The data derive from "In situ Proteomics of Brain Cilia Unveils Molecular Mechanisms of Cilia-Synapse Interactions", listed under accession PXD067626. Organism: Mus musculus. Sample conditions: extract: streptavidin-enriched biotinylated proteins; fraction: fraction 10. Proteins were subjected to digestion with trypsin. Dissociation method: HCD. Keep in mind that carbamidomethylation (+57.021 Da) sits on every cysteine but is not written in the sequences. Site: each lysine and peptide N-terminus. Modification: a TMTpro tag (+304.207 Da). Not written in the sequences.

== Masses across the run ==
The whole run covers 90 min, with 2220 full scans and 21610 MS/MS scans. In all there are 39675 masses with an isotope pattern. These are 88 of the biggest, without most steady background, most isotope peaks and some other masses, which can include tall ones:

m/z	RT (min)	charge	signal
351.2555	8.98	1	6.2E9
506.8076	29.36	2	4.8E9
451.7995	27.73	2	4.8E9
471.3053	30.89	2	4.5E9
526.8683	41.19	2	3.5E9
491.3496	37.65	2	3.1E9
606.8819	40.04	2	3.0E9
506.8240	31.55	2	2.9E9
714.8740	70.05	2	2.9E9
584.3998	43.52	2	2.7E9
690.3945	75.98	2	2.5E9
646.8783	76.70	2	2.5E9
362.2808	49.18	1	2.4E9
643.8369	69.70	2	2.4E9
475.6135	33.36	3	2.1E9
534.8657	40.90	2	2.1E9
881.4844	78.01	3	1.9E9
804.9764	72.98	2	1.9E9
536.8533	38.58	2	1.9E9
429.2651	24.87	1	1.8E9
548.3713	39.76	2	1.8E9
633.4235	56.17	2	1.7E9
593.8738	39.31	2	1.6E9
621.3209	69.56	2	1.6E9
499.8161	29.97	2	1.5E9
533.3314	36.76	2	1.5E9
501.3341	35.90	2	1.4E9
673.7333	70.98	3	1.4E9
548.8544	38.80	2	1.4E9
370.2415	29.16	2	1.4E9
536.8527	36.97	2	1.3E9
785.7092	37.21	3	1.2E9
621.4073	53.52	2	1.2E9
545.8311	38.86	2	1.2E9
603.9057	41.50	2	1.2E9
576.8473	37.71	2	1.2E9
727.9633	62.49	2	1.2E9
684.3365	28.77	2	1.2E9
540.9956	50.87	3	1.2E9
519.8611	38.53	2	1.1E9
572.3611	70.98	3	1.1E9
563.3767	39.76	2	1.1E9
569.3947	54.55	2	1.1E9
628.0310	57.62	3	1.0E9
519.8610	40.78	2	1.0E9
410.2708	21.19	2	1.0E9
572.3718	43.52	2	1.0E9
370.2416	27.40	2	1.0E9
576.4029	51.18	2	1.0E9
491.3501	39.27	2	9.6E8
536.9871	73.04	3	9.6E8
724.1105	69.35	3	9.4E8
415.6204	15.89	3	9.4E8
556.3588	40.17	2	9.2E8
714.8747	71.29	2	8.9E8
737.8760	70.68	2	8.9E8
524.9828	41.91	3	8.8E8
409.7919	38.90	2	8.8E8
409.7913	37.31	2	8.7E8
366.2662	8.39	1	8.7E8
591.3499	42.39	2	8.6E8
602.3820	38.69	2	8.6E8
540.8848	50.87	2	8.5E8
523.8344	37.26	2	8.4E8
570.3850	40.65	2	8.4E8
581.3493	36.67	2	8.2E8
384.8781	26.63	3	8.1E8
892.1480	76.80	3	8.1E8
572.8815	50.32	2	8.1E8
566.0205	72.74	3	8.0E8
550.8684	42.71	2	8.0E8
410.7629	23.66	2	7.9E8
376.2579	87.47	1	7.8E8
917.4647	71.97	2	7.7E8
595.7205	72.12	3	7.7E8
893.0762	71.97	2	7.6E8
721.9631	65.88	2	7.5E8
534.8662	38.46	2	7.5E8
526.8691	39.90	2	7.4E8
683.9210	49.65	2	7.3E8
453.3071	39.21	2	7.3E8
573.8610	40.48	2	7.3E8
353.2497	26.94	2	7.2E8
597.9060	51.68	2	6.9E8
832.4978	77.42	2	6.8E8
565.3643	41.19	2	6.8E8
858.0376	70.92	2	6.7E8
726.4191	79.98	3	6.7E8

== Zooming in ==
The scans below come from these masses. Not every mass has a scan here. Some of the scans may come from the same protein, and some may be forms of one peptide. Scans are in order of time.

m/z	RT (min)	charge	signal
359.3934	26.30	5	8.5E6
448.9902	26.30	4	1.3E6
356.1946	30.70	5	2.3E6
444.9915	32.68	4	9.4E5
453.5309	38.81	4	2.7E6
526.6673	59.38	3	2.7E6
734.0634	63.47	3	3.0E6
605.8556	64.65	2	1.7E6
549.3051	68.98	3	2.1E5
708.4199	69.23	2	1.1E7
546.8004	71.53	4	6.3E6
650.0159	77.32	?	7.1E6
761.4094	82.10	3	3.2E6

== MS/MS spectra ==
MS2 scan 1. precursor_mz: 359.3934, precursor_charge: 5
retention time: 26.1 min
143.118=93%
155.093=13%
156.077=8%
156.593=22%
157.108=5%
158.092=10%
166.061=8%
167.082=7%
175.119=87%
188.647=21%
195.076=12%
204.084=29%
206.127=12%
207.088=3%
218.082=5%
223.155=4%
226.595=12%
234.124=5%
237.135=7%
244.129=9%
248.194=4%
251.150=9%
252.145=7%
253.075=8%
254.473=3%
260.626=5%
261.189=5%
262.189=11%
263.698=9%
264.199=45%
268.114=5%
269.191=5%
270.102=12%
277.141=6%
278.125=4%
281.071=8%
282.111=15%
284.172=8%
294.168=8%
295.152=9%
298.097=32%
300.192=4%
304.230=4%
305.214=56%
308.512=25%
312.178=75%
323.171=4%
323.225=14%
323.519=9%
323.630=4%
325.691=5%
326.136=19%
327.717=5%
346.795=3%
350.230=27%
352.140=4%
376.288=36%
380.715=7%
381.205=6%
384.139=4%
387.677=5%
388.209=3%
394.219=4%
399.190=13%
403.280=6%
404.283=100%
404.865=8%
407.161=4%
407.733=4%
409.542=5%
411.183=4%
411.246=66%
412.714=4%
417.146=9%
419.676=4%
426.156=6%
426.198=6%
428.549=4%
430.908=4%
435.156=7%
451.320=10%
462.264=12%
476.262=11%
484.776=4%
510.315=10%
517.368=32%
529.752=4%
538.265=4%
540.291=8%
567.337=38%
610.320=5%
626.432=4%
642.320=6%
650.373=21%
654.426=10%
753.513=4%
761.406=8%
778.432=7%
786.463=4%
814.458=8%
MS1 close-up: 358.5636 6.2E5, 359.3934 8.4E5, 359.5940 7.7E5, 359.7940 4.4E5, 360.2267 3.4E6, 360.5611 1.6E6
Ranked matches:
* VLHCHQM[Oxidation]GVVHR (0.99)
Ions assigned:
mz,ion
156.593,y2(2+)
157.108,y1-18
158.092,y1-17
175.119,y1
206.127,y3(2+)
223.155,internal LH-28
237.135,internal VH
251.150,internal LH
270.102,internal HC-28
284.172,y5(2+)
294.168,y2-18
295.152,y2-17
298.097,internal HC
305.214,intact tag
312.178,y2
327.717,b3(2+)
376.288,a1
394.219,y3-17
404.283,b1
407.733,b4(2+)
409.542,b7(3+)
411.183,internal LHC
411.246,y3
426.156,internal CHQ
426.198,y10(3+)
428.549,b8(3+)
435.156,internal HCH
476.262,b5(2+)
510.315,y4
517.368,b2
540.291,b6(2+)
567.337,y5
626.432,a3
642.320,b8(2+)
650.373,y6-64
654.426,b3
778.432,y7-64
786.463,a4
814.458,b4

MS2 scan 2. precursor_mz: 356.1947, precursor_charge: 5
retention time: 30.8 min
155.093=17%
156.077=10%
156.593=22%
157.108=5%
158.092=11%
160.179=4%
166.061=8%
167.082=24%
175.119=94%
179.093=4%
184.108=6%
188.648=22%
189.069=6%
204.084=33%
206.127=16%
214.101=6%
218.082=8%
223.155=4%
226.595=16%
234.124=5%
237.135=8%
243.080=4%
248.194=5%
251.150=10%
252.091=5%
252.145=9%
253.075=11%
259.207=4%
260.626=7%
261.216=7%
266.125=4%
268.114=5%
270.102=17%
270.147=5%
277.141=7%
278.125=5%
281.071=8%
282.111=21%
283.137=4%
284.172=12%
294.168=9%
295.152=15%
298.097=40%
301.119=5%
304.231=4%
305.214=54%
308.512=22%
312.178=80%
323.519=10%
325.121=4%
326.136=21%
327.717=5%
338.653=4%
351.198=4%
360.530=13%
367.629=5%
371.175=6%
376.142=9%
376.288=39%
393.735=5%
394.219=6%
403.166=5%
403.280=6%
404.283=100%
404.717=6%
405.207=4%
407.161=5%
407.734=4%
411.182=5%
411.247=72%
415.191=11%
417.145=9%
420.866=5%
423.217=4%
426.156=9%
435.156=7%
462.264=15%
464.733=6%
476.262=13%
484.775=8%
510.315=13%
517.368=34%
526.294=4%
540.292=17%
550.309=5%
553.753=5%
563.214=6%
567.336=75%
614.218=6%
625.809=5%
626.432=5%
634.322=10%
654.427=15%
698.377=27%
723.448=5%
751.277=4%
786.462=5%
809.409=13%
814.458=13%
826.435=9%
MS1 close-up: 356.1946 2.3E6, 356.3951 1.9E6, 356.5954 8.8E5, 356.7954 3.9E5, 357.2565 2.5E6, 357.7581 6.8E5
Compared with scan 1, the neutral mass is about 15.99 Da lighter. Shared peaks include that scan's y1, y2, y2(2+), y3, y3(2+), y4, y5 and y5(2+). Shifted by that mass, divided by the ion's charge: scan 1's b8(2+) to 634.322, b8(3+) to 423.217, y10(3+) to 420.866.
Ranked matches:
* VLHCHQMGVVHR (0.99)
Ions assigned:
mz,ion
156.593,y2(2+)
157.108,y1-18
158.092,y1-17
175.119,y1
189.069,internal MG
206.127,y3(2+)
223.155,internal LH-28
237.135,internal VH
251.150,internal LH
266.125,internal HQ
270.102,internal HC-28
284.172,y5(2+)
294.168,y2-18
295.152,y2-17
298.097,internal HC
305.214,intact tag
312.178,y2
327.717,b3(2+)
360.530,b6(3+)
376.288,a1
394.219,y3-17
404.283,b1
405.207,y7-17(2+)
407.734,b4(2+)
411.182,internal LHC
411.247,y3
420.866,y10(3+)
423.217,b8(3+)
426.156,internal CHQ
435.156,internal HCH
476.262,b5(2+)
510.315,y4
517.368,b2
540.292,b6(2+)
550.309,y5-17
553.753,y9-17(2+)
563.214,internal HCHQ
567.336,y5
625.809,b8-17(2+)
626.432,a3
634.322,b8(2+)
654.427,b3
698.377,y6
786.462,a4
809.409,y7-17
814.458,b4
826.435,y7

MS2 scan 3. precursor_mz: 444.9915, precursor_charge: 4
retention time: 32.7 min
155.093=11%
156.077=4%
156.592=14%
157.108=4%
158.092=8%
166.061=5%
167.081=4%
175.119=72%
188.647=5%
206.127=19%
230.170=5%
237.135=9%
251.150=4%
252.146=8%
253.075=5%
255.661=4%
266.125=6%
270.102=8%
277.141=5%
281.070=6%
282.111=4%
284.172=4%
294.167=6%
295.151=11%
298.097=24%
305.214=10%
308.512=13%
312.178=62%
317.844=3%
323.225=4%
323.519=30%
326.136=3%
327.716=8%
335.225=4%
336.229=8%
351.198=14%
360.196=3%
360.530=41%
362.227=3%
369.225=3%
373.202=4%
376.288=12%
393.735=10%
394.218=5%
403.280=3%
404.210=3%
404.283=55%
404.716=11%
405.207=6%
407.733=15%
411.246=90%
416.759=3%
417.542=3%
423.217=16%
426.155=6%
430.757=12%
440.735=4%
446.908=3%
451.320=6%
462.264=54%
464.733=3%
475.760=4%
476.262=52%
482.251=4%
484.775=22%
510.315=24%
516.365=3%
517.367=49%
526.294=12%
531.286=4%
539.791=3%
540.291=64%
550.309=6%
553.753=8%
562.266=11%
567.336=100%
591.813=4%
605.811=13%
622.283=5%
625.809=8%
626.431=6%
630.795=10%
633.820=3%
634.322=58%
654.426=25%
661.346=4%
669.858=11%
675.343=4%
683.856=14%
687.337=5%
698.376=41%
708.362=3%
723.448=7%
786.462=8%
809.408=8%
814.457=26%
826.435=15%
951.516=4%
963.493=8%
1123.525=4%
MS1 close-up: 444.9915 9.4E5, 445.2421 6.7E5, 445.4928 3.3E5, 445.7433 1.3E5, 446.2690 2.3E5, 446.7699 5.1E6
Same neutral mass as scan 2, at another charge, but 2 min later. The peaks in common include scan 2's y2(2+), y3, y3(2+), y4, y5, y5(2+), y6 and y7.
Ranked matches:
* VLHCHQMGVVHR (0.99)
Ions assigned:
mz,ion
156.592,y2(2+)
157.108,y1-18
158.092,y1-17
175.119,y1
206.127,y3(2+)
237.135,internal VH
251.150,internal LH
255.661,y4(2+)
266.125,internal HQ
270.102,internal HC-28
284.172,y5(2+)
294.167,y2-18
295.151,y2-17
298.097,internal HC
305.214,intact tag
312.178,y2
317.844,b5(3+)
327.716,b3(2+)
360.530,b6(3+)
376.288,a1
394.218,y3-17
404.210,b7(3+)
404.283,b1
405.207,y7-17(2+)
407.733,b4(2+)
411.246,y3
423.217,b8(3+)
426.155,internal CHQ
440.735,prec-17(4+)
476.262,b5(2+)
482.251,y8(2+)
510.315,y4
517.367,b2
531.286,b6-18(2+)
540.291,b6(2+)
550.309,y5-17
553.753,y9-17(2+)
562.266,y9(2+)
567.336,y5
605.811,b7(2+)
622.283,y10-17(2+)
625.809,b8-17(2+)
626.431,a3
630.795,y10(2+)
634.322,b8(2+)
654.426,b3
675.343,b9-17(2+)
683.856,b9(2+)
687.337,y11(2+)
698.376,y6
786.462,a4
809.408,y7-17
814.457,b4
826.435,y7
951.516,b5
963.493,y8
1123.525,y9

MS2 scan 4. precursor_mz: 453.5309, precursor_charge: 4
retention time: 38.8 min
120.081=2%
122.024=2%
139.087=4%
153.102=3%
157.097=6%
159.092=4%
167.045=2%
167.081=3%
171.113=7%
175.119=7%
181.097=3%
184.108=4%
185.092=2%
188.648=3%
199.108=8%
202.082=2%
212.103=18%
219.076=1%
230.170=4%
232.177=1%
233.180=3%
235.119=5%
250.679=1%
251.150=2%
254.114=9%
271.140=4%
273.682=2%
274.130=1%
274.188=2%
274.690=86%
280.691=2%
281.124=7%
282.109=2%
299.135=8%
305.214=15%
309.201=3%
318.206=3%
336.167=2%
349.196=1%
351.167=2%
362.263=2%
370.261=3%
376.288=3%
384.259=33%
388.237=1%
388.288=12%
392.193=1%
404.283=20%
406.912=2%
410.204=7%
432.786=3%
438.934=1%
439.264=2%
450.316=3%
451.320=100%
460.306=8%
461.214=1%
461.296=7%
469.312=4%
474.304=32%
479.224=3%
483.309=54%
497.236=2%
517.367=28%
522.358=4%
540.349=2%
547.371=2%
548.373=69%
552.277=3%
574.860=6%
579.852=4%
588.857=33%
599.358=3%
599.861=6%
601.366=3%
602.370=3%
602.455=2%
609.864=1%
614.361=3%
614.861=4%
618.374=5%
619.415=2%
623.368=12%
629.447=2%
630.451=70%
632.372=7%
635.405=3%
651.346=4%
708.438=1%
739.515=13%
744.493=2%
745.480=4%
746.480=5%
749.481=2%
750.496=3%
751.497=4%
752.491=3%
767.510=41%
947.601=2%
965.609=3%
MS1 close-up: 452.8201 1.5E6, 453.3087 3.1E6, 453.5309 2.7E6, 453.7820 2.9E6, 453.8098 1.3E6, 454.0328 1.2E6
Ranked matches:
* VILHPTPNSPK (0.99)
Ions assigned:
mz,ion
157.097,internal SP-28
167.081,internal SP-18
171.113,internal PT-28
181.097,internal PT-18
184.108,internal PN-28
185.092,internal SP
199.108,internal PT
202.082,internal NS
212.103,internal PN
235.119,internal HP
251.150,internal LH
274.690,y2(2+)
281.124,internal PNS-18
299.135,internal PNS
305.214,intact tag
309.201,y3-18(2+)
318.206,y3(2+)
336.167,internal HPT
376.288,a1
384.259,b4(2+)
404.283,b1
410.204,internal PTPN
432.786,b5(2+)
451.320,y1
474.304,b6-18(2+)
483.309,b6(2+)
497.236,internal PTPNS
517.367,b2
548.373,y2
579.852,b8-18(2+)
588.857,b8(2+)
602.455,a3
618.374,y3-17
623.368,b9-18(2+)
630.451,b3
632.372,b9(2+)
635.405,y3
739.515,a4
767.510,b4
947.601,b6-18
965.609,b6

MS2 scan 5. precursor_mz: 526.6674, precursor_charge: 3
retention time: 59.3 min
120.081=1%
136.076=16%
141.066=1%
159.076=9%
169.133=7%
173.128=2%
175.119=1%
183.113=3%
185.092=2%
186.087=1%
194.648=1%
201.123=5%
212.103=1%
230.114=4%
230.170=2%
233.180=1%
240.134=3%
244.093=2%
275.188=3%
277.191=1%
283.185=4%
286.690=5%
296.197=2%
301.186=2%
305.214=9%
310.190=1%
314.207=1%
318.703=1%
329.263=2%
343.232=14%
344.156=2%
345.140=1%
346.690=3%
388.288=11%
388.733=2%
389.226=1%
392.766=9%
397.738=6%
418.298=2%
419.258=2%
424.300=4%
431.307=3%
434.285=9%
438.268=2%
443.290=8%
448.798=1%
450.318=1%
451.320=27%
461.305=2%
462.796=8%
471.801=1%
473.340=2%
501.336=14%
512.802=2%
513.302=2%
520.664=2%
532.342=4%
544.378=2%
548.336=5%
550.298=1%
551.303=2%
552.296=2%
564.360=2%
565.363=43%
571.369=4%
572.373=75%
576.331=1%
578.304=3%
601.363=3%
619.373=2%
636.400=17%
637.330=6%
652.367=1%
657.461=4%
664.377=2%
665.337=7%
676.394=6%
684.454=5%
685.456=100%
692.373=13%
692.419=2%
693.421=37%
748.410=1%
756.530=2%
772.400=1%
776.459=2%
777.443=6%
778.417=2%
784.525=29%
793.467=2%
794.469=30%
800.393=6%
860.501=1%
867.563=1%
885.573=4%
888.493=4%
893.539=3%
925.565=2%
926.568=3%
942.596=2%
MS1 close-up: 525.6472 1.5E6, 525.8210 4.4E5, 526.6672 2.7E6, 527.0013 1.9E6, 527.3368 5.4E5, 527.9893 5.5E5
Ranked matches:
* PVALVTGANK (0.99)
Ions assigned:
mz,ion
141.066,internal TG-18
159.076,internal TG
173.128,internal VT-28
183.113,internal VT-18
186.087,internal AN
201.123,internal VT
212.103,internal TGA-18
230.114,internal TGA
283.185,y2(2+)
296.197,internal LVT-18
305.214,intact tag
310.190,y3-17(2+)
314.207,internal LVT
318.703,y3(2+)
344.156,internal TGAN
388.733,y5-18(2+)
389.226,y5-17(2+)
397.738,y5(2+)
438.268,y6-18(2+)
451.320,y1
473.340,a2
501.336,b2
520.664,prec-18(3+)
544.378,a3
548.336,y2-17
565.363,y2
572.373,b3
619.373,y3-17
636.400,y3
657.461,a4
676.394,y4-17
685.456,b4
693.421,y4
756.530,a5
776.459,y5-18
777.443,y5-17
784.525,b5
794.469,y5
867.563,b6-18
885.573,b6
893.539,y6
942.596,b7

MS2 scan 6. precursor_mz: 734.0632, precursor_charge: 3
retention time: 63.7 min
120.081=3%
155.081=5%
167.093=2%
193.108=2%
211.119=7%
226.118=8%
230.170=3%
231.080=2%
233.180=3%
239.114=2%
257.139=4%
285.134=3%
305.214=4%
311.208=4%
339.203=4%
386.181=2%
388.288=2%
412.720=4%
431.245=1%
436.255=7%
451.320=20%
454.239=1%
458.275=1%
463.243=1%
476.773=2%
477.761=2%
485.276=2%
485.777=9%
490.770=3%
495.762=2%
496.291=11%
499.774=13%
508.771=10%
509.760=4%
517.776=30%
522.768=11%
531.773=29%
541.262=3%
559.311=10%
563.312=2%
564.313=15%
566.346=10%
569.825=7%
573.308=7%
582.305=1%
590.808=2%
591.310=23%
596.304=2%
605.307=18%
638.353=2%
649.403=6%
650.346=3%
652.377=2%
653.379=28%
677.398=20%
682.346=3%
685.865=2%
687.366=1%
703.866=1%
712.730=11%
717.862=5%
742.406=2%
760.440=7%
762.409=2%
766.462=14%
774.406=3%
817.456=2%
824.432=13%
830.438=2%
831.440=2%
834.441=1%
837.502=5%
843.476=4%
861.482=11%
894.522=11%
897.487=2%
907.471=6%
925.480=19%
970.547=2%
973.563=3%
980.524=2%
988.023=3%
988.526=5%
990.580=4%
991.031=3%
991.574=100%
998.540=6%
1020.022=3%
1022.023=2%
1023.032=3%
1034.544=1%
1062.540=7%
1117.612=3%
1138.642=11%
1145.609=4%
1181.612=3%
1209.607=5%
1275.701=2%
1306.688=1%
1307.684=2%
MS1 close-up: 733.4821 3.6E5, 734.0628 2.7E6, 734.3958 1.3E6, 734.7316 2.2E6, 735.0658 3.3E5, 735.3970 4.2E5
Ranked matches:
* MQIM[Oxidation]THFPGAISDK (0.99)
Ions assigned:
mz,ion
120.081,imm F
155.081,internal PG
211.119,internal TH-28
226.118,internal PGA
239.114,internal TH
257.139,internal HF-28
285.134,internal HF
305.214,intact tag
339.203,internal PGAI
386.181,internal THF
436.255,b1
451.320,y1
496.291,y7(2+)
522.768,b6-18(2+)
531.773,b6(2+)
541.262,internal PGAISD
564.313,b2
566.346,y2
569.825,y8(2+)
596.304,b7-18(2+)
605.307,b7(2+)
638.353,y9(2+)
649.403,a3
653.379,y3
677.398,b3
682.346,b9(2+)
712.730,prec-64(3+)
717.862,b10(2+)
760.440,b4-64
766.462,y4
774.406,b11(2+)
824.432,b4
837.502,y5
861.482,b5-64
894.522,y6
897.487,a5
907.471,b5-18
925.480,b5
973.563,y7-18
991.574,y7
998.540,b6-64
1034.544,a6
1062.540,b6
1138.642,y8
1145.609,b7-64
1181.612,a7
1209.607,b7
1275.701,y9

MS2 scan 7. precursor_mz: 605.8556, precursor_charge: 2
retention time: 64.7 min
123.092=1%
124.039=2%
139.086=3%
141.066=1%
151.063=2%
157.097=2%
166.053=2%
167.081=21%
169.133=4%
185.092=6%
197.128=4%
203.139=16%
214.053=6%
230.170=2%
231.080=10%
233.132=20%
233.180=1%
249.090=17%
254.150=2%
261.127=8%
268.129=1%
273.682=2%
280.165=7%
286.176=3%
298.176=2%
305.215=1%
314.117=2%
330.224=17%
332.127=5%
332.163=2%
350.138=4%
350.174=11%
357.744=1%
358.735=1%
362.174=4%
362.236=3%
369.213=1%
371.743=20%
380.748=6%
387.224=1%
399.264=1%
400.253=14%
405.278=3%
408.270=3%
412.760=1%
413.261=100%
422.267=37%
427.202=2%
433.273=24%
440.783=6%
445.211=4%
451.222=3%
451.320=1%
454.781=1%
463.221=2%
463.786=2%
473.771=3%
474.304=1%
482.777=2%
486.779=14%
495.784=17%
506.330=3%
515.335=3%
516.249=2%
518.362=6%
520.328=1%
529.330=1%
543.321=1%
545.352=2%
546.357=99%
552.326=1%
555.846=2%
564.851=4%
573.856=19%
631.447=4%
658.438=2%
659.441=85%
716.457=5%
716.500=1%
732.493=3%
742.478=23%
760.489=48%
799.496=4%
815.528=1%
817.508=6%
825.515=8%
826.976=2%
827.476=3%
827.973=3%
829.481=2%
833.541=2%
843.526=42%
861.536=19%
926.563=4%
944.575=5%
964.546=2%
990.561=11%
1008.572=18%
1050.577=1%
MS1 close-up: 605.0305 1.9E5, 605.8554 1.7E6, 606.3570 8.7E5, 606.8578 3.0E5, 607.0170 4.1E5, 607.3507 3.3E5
Ranked matches:
* GAILTTM[Oxidation]LA (0.99)
Ions assigned:
mz,ion
203.139,y2
231.080,internal TM[Oxidation]-18
233.132,internal M[Oxidation]L-28
249.090,internal TM[Oxidation]
261.127,internal M[Oxidation]L
286.176,y3-64
305.215,intact tag
332.127,internal TTM[Oxidation]-18
332.163,y3-18
350.138,internal TTM[Oxidation]
350.174,y3
362.174,internal TM[Oxidation]L
362.236,b1
387.224,y4-64
405.278,a2
433.273,b2
451.222,y4
463.221,internal LTTM[Oxidation]
518.362,a3
546.357,b3
573.856,prec-64(2+)
631.447,a4
659.441,b4
732.493,a5
742.478,b5-18
760.489,b5
833.541,a6
843.526,b6-18
861.536,b6
944.575,b7-64
990.561,b7-18
1008.572,b7

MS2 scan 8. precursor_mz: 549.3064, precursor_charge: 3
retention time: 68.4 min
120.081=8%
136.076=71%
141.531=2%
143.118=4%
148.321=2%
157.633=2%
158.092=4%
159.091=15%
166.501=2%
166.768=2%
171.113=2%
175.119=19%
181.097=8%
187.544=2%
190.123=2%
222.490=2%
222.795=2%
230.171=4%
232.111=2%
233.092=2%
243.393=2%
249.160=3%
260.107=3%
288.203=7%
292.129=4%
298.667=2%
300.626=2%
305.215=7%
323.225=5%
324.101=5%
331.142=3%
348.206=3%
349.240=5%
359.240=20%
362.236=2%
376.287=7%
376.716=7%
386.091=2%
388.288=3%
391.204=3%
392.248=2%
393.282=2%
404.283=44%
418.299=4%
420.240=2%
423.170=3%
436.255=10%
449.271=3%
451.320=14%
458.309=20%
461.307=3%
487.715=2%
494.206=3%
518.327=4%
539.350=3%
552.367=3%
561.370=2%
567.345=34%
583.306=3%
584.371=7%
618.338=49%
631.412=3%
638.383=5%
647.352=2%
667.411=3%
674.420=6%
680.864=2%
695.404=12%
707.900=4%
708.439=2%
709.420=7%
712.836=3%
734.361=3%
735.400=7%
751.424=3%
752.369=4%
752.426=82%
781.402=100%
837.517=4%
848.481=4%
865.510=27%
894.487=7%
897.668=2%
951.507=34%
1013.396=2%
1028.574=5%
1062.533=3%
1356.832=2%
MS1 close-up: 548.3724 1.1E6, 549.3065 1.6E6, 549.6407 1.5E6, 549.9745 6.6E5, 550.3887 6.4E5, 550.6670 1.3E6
Ranked matches:
* VYQGLYCVAIR (0.99)
Ions assigned:
mz,ion
136.076,imm Y
143.118,internal GL-28
158.092,y1-17
171.113,internal GL
175.119,y1
232.111,internal CV-28
260.107,internal CV
288.203,y2
292.129,internal YQ
305.215,intact tag
324.101,internal YC
331.142,internal CVA
359.240,y3
376.287,a1
391.204,y6(2+)
404.283,b1
423.170,internal YCV
458.309,y4
494.206,internal GLYC
539.350,a2
567.345,b2
618.338,y5
667.411,a3
695.404,b3
735.400,b4-17
752.426,b4
781.402,y6
837.517,a5
848.481,b5-17
865.510,b5
894.487,y7
951.507,y8
1028.574,b6
1062.533,y9-17

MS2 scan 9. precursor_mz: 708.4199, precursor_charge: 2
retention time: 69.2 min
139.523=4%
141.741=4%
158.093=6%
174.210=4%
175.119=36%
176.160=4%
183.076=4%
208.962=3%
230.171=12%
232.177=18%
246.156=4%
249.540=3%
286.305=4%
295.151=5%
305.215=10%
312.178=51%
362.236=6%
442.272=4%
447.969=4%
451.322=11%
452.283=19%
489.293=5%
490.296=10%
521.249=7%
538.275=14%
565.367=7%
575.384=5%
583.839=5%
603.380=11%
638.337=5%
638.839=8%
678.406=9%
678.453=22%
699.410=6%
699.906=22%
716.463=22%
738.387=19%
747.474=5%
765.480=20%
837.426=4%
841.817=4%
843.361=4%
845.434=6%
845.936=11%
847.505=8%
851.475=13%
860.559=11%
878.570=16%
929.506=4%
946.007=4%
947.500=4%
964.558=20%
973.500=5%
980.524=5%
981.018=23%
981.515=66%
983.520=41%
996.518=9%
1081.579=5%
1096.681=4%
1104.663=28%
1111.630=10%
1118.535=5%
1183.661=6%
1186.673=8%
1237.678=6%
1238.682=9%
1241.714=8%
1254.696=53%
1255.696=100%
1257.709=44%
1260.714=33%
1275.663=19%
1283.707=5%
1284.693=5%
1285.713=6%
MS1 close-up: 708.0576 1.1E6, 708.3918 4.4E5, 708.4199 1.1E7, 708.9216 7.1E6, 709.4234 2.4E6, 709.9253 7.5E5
Ranked matches:
* FLLSLPEHR (0.99)
Ions assigned:
mz,ion
158.093,y1-17
175.119,y1
295.151,y2-17
305.215,intact tag
312.178,y2
452.283,b1
521.249,y4-17
538.275,y4
565.367,b2
678.453,b3
699.410,prec-18(2+)
699.906,prec-17(2+)
738.387,y6
747.474,b4-18
765.480,b4
851.475,y7
860.559,b5-18
878.570,b5
964.558,y8
1104.663,b7
1241.714,b8

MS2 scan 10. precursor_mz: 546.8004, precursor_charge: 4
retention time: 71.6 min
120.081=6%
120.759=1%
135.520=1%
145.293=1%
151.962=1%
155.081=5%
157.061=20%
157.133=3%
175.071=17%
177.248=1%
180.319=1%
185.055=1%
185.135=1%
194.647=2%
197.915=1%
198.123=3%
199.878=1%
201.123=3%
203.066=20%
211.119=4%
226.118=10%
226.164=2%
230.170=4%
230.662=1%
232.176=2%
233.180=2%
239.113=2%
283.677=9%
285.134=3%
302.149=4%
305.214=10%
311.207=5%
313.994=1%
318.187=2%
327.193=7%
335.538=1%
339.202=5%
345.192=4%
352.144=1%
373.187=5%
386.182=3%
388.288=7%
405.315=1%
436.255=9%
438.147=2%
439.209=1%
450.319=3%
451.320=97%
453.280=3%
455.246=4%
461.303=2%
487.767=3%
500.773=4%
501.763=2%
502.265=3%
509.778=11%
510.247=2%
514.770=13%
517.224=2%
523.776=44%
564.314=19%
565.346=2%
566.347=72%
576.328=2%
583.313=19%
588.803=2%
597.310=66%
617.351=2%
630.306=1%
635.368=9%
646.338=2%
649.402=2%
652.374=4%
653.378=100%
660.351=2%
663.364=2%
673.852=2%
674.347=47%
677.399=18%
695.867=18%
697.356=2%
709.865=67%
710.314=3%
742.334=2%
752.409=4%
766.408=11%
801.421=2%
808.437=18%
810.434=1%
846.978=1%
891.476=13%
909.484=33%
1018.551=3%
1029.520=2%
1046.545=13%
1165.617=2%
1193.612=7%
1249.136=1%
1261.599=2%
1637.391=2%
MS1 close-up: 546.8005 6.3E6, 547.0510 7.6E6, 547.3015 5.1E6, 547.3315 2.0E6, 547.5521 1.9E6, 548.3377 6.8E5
Relative to scan 6, the neutral mass is about 16.00 Da lighter. Recurring here: scan 6's b1, b2, b3, y1, y2 and y3. Moved by the same mass, divided by the ion's charge: scan 6's b4 to 808.437, b5 to 909.484, b6 to 1046.545, b6(2+) to 523.776, b7 to 1193.612.
Ranked matches:
* MQIMTHFPGAISDK (0.99)
Ions assigned:
mz,ion
120.081,imm F
155.081,internal PG
175.071,internal SD-28
185.055,internal SD-18
201.123,internal IS
203.066,internal SD
211.119,internal TH-28
226.118,internal PGA
226.164,y1(2+)
239.113,internal TH
283.677,y2(2+)
285.134,internal HF
302.149,internal FPG
305.214,intact tag
318.187,y3-18(2+)
327.193,y3(2+)
339.202,internal PGAI
373.187,internal FPGA
386.182,internal THF
436.255,b1
439.209,internal HFPG
451.320,y1
514.770,b6-18(2+)
517.224,internal MTHF
523.776,b6(2+)
564.314,b2
566.347,y2
597.310,b7(2+)
635.368,y3-18
649.402,a3
653.378,y3
674.347,b9(2+)
677.399,b3
709.865,b10(2+)
766.408,b11(2+)
808.437,b4
891.476,b5-18
909.484,b5
1018.551,a6
1029.520,b6-17
1046.545,b6
1165.617,a7
1193.612,b7

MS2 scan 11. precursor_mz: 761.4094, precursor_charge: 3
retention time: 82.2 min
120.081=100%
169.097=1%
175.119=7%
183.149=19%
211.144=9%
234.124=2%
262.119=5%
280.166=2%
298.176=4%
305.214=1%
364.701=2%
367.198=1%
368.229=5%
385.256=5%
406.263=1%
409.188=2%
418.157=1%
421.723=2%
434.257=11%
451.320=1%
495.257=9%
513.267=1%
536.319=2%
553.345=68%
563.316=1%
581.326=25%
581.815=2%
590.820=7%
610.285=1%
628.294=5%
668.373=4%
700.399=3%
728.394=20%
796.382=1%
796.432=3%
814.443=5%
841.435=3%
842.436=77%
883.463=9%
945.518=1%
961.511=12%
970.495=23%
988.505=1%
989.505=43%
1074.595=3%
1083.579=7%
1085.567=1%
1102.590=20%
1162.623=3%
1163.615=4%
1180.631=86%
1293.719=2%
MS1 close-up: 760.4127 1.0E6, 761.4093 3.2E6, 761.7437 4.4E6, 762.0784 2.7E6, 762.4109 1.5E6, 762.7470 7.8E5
Ranked matches:
* EFFNFLPLSSQDPAPIR (0.99)
Ions assigned:
mz,ion
120.081,imm F
169.097,internal PA
175.119,y1
183.149,internal LP-28
211.144,internal LP
234.124,internal FN-28
262.119,internal FN
280.166,internal PLS-18
298.176,internal PLS
305.214,intact tag
368.229,y3-17
385.256,y3
406.263,a1
409.188,internal FFN
418.157,internal SSQD
434.257,b1
513.267,internal PLSSQ
536.319,y5-17
553.345,y5
563.316,b2-18
581.326,b2
581.815,y11-18(2+)
590.820,y11(2+)
628.294,internal PLSSQD
668.373,y6
700.399,a3
728.394,b3
796.432,y7
814.443,a4
842.436,b4
883.463,y8
961.511,a5
970.495,y9
989.505,b5
1074.595,a6
1083.579,y10
1085.567,b6-17
1102.590,b6
1162.623,y11-18
1163.615,y11-17
1180.631,y11
1293.719,y12

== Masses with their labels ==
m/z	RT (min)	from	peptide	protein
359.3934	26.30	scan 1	VLHCHQM[Oxidation]GVVHR	Camk2a (or a close relative)
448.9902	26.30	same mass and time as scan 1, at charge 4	VLHCHQM[Oxidation]GVVHR	Camk2a (or a close relative)
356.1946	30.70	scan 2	VLHCHQMGVVHR	Camk2a (or a close relative)
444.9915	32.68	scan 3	VLHCHQMGVVHR	Camk2a (or a close relative)
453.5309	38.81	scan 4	VILHPTPNSPK	Cadps
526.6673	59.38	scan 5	PVALVTGANK	Cbr1
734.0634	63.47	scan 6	MQIM[Oxidation]THFPGAISDK	Bdh1
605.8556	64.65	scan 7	GAILTTM[Oxidation]LA	Camk2a (or a close relative)
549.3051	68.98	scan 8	VYQGLYCVAIR	Psmd6
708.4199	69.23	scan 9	FLLSLPEHR	Psmd6
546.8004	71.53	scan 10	MQIMTHFPGAISDK	Bdh1
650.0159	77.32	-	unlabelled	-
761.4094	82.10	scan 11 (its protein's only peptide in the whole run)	EFFNFLPLSSQDPAPIR	Pccb (rests on one peptide)

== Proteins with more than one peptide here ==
- Scans 1, 2, 3 and 7: 2 peptides of Calcium/calmodulin-dependent protein kinase type II subunit alpha (Camk2a, P11798). These scans cover residues 123-134 and 301-309 of its 478 residues. Each could also come from a close relative.
- Scans 8 and 9: 2 peptides of 26S proteasome non-ATPase regulatory subunit 6 (Psmd6, Q99JI4). These scans cover residues 24-32 and 182-192 of its 389 residues.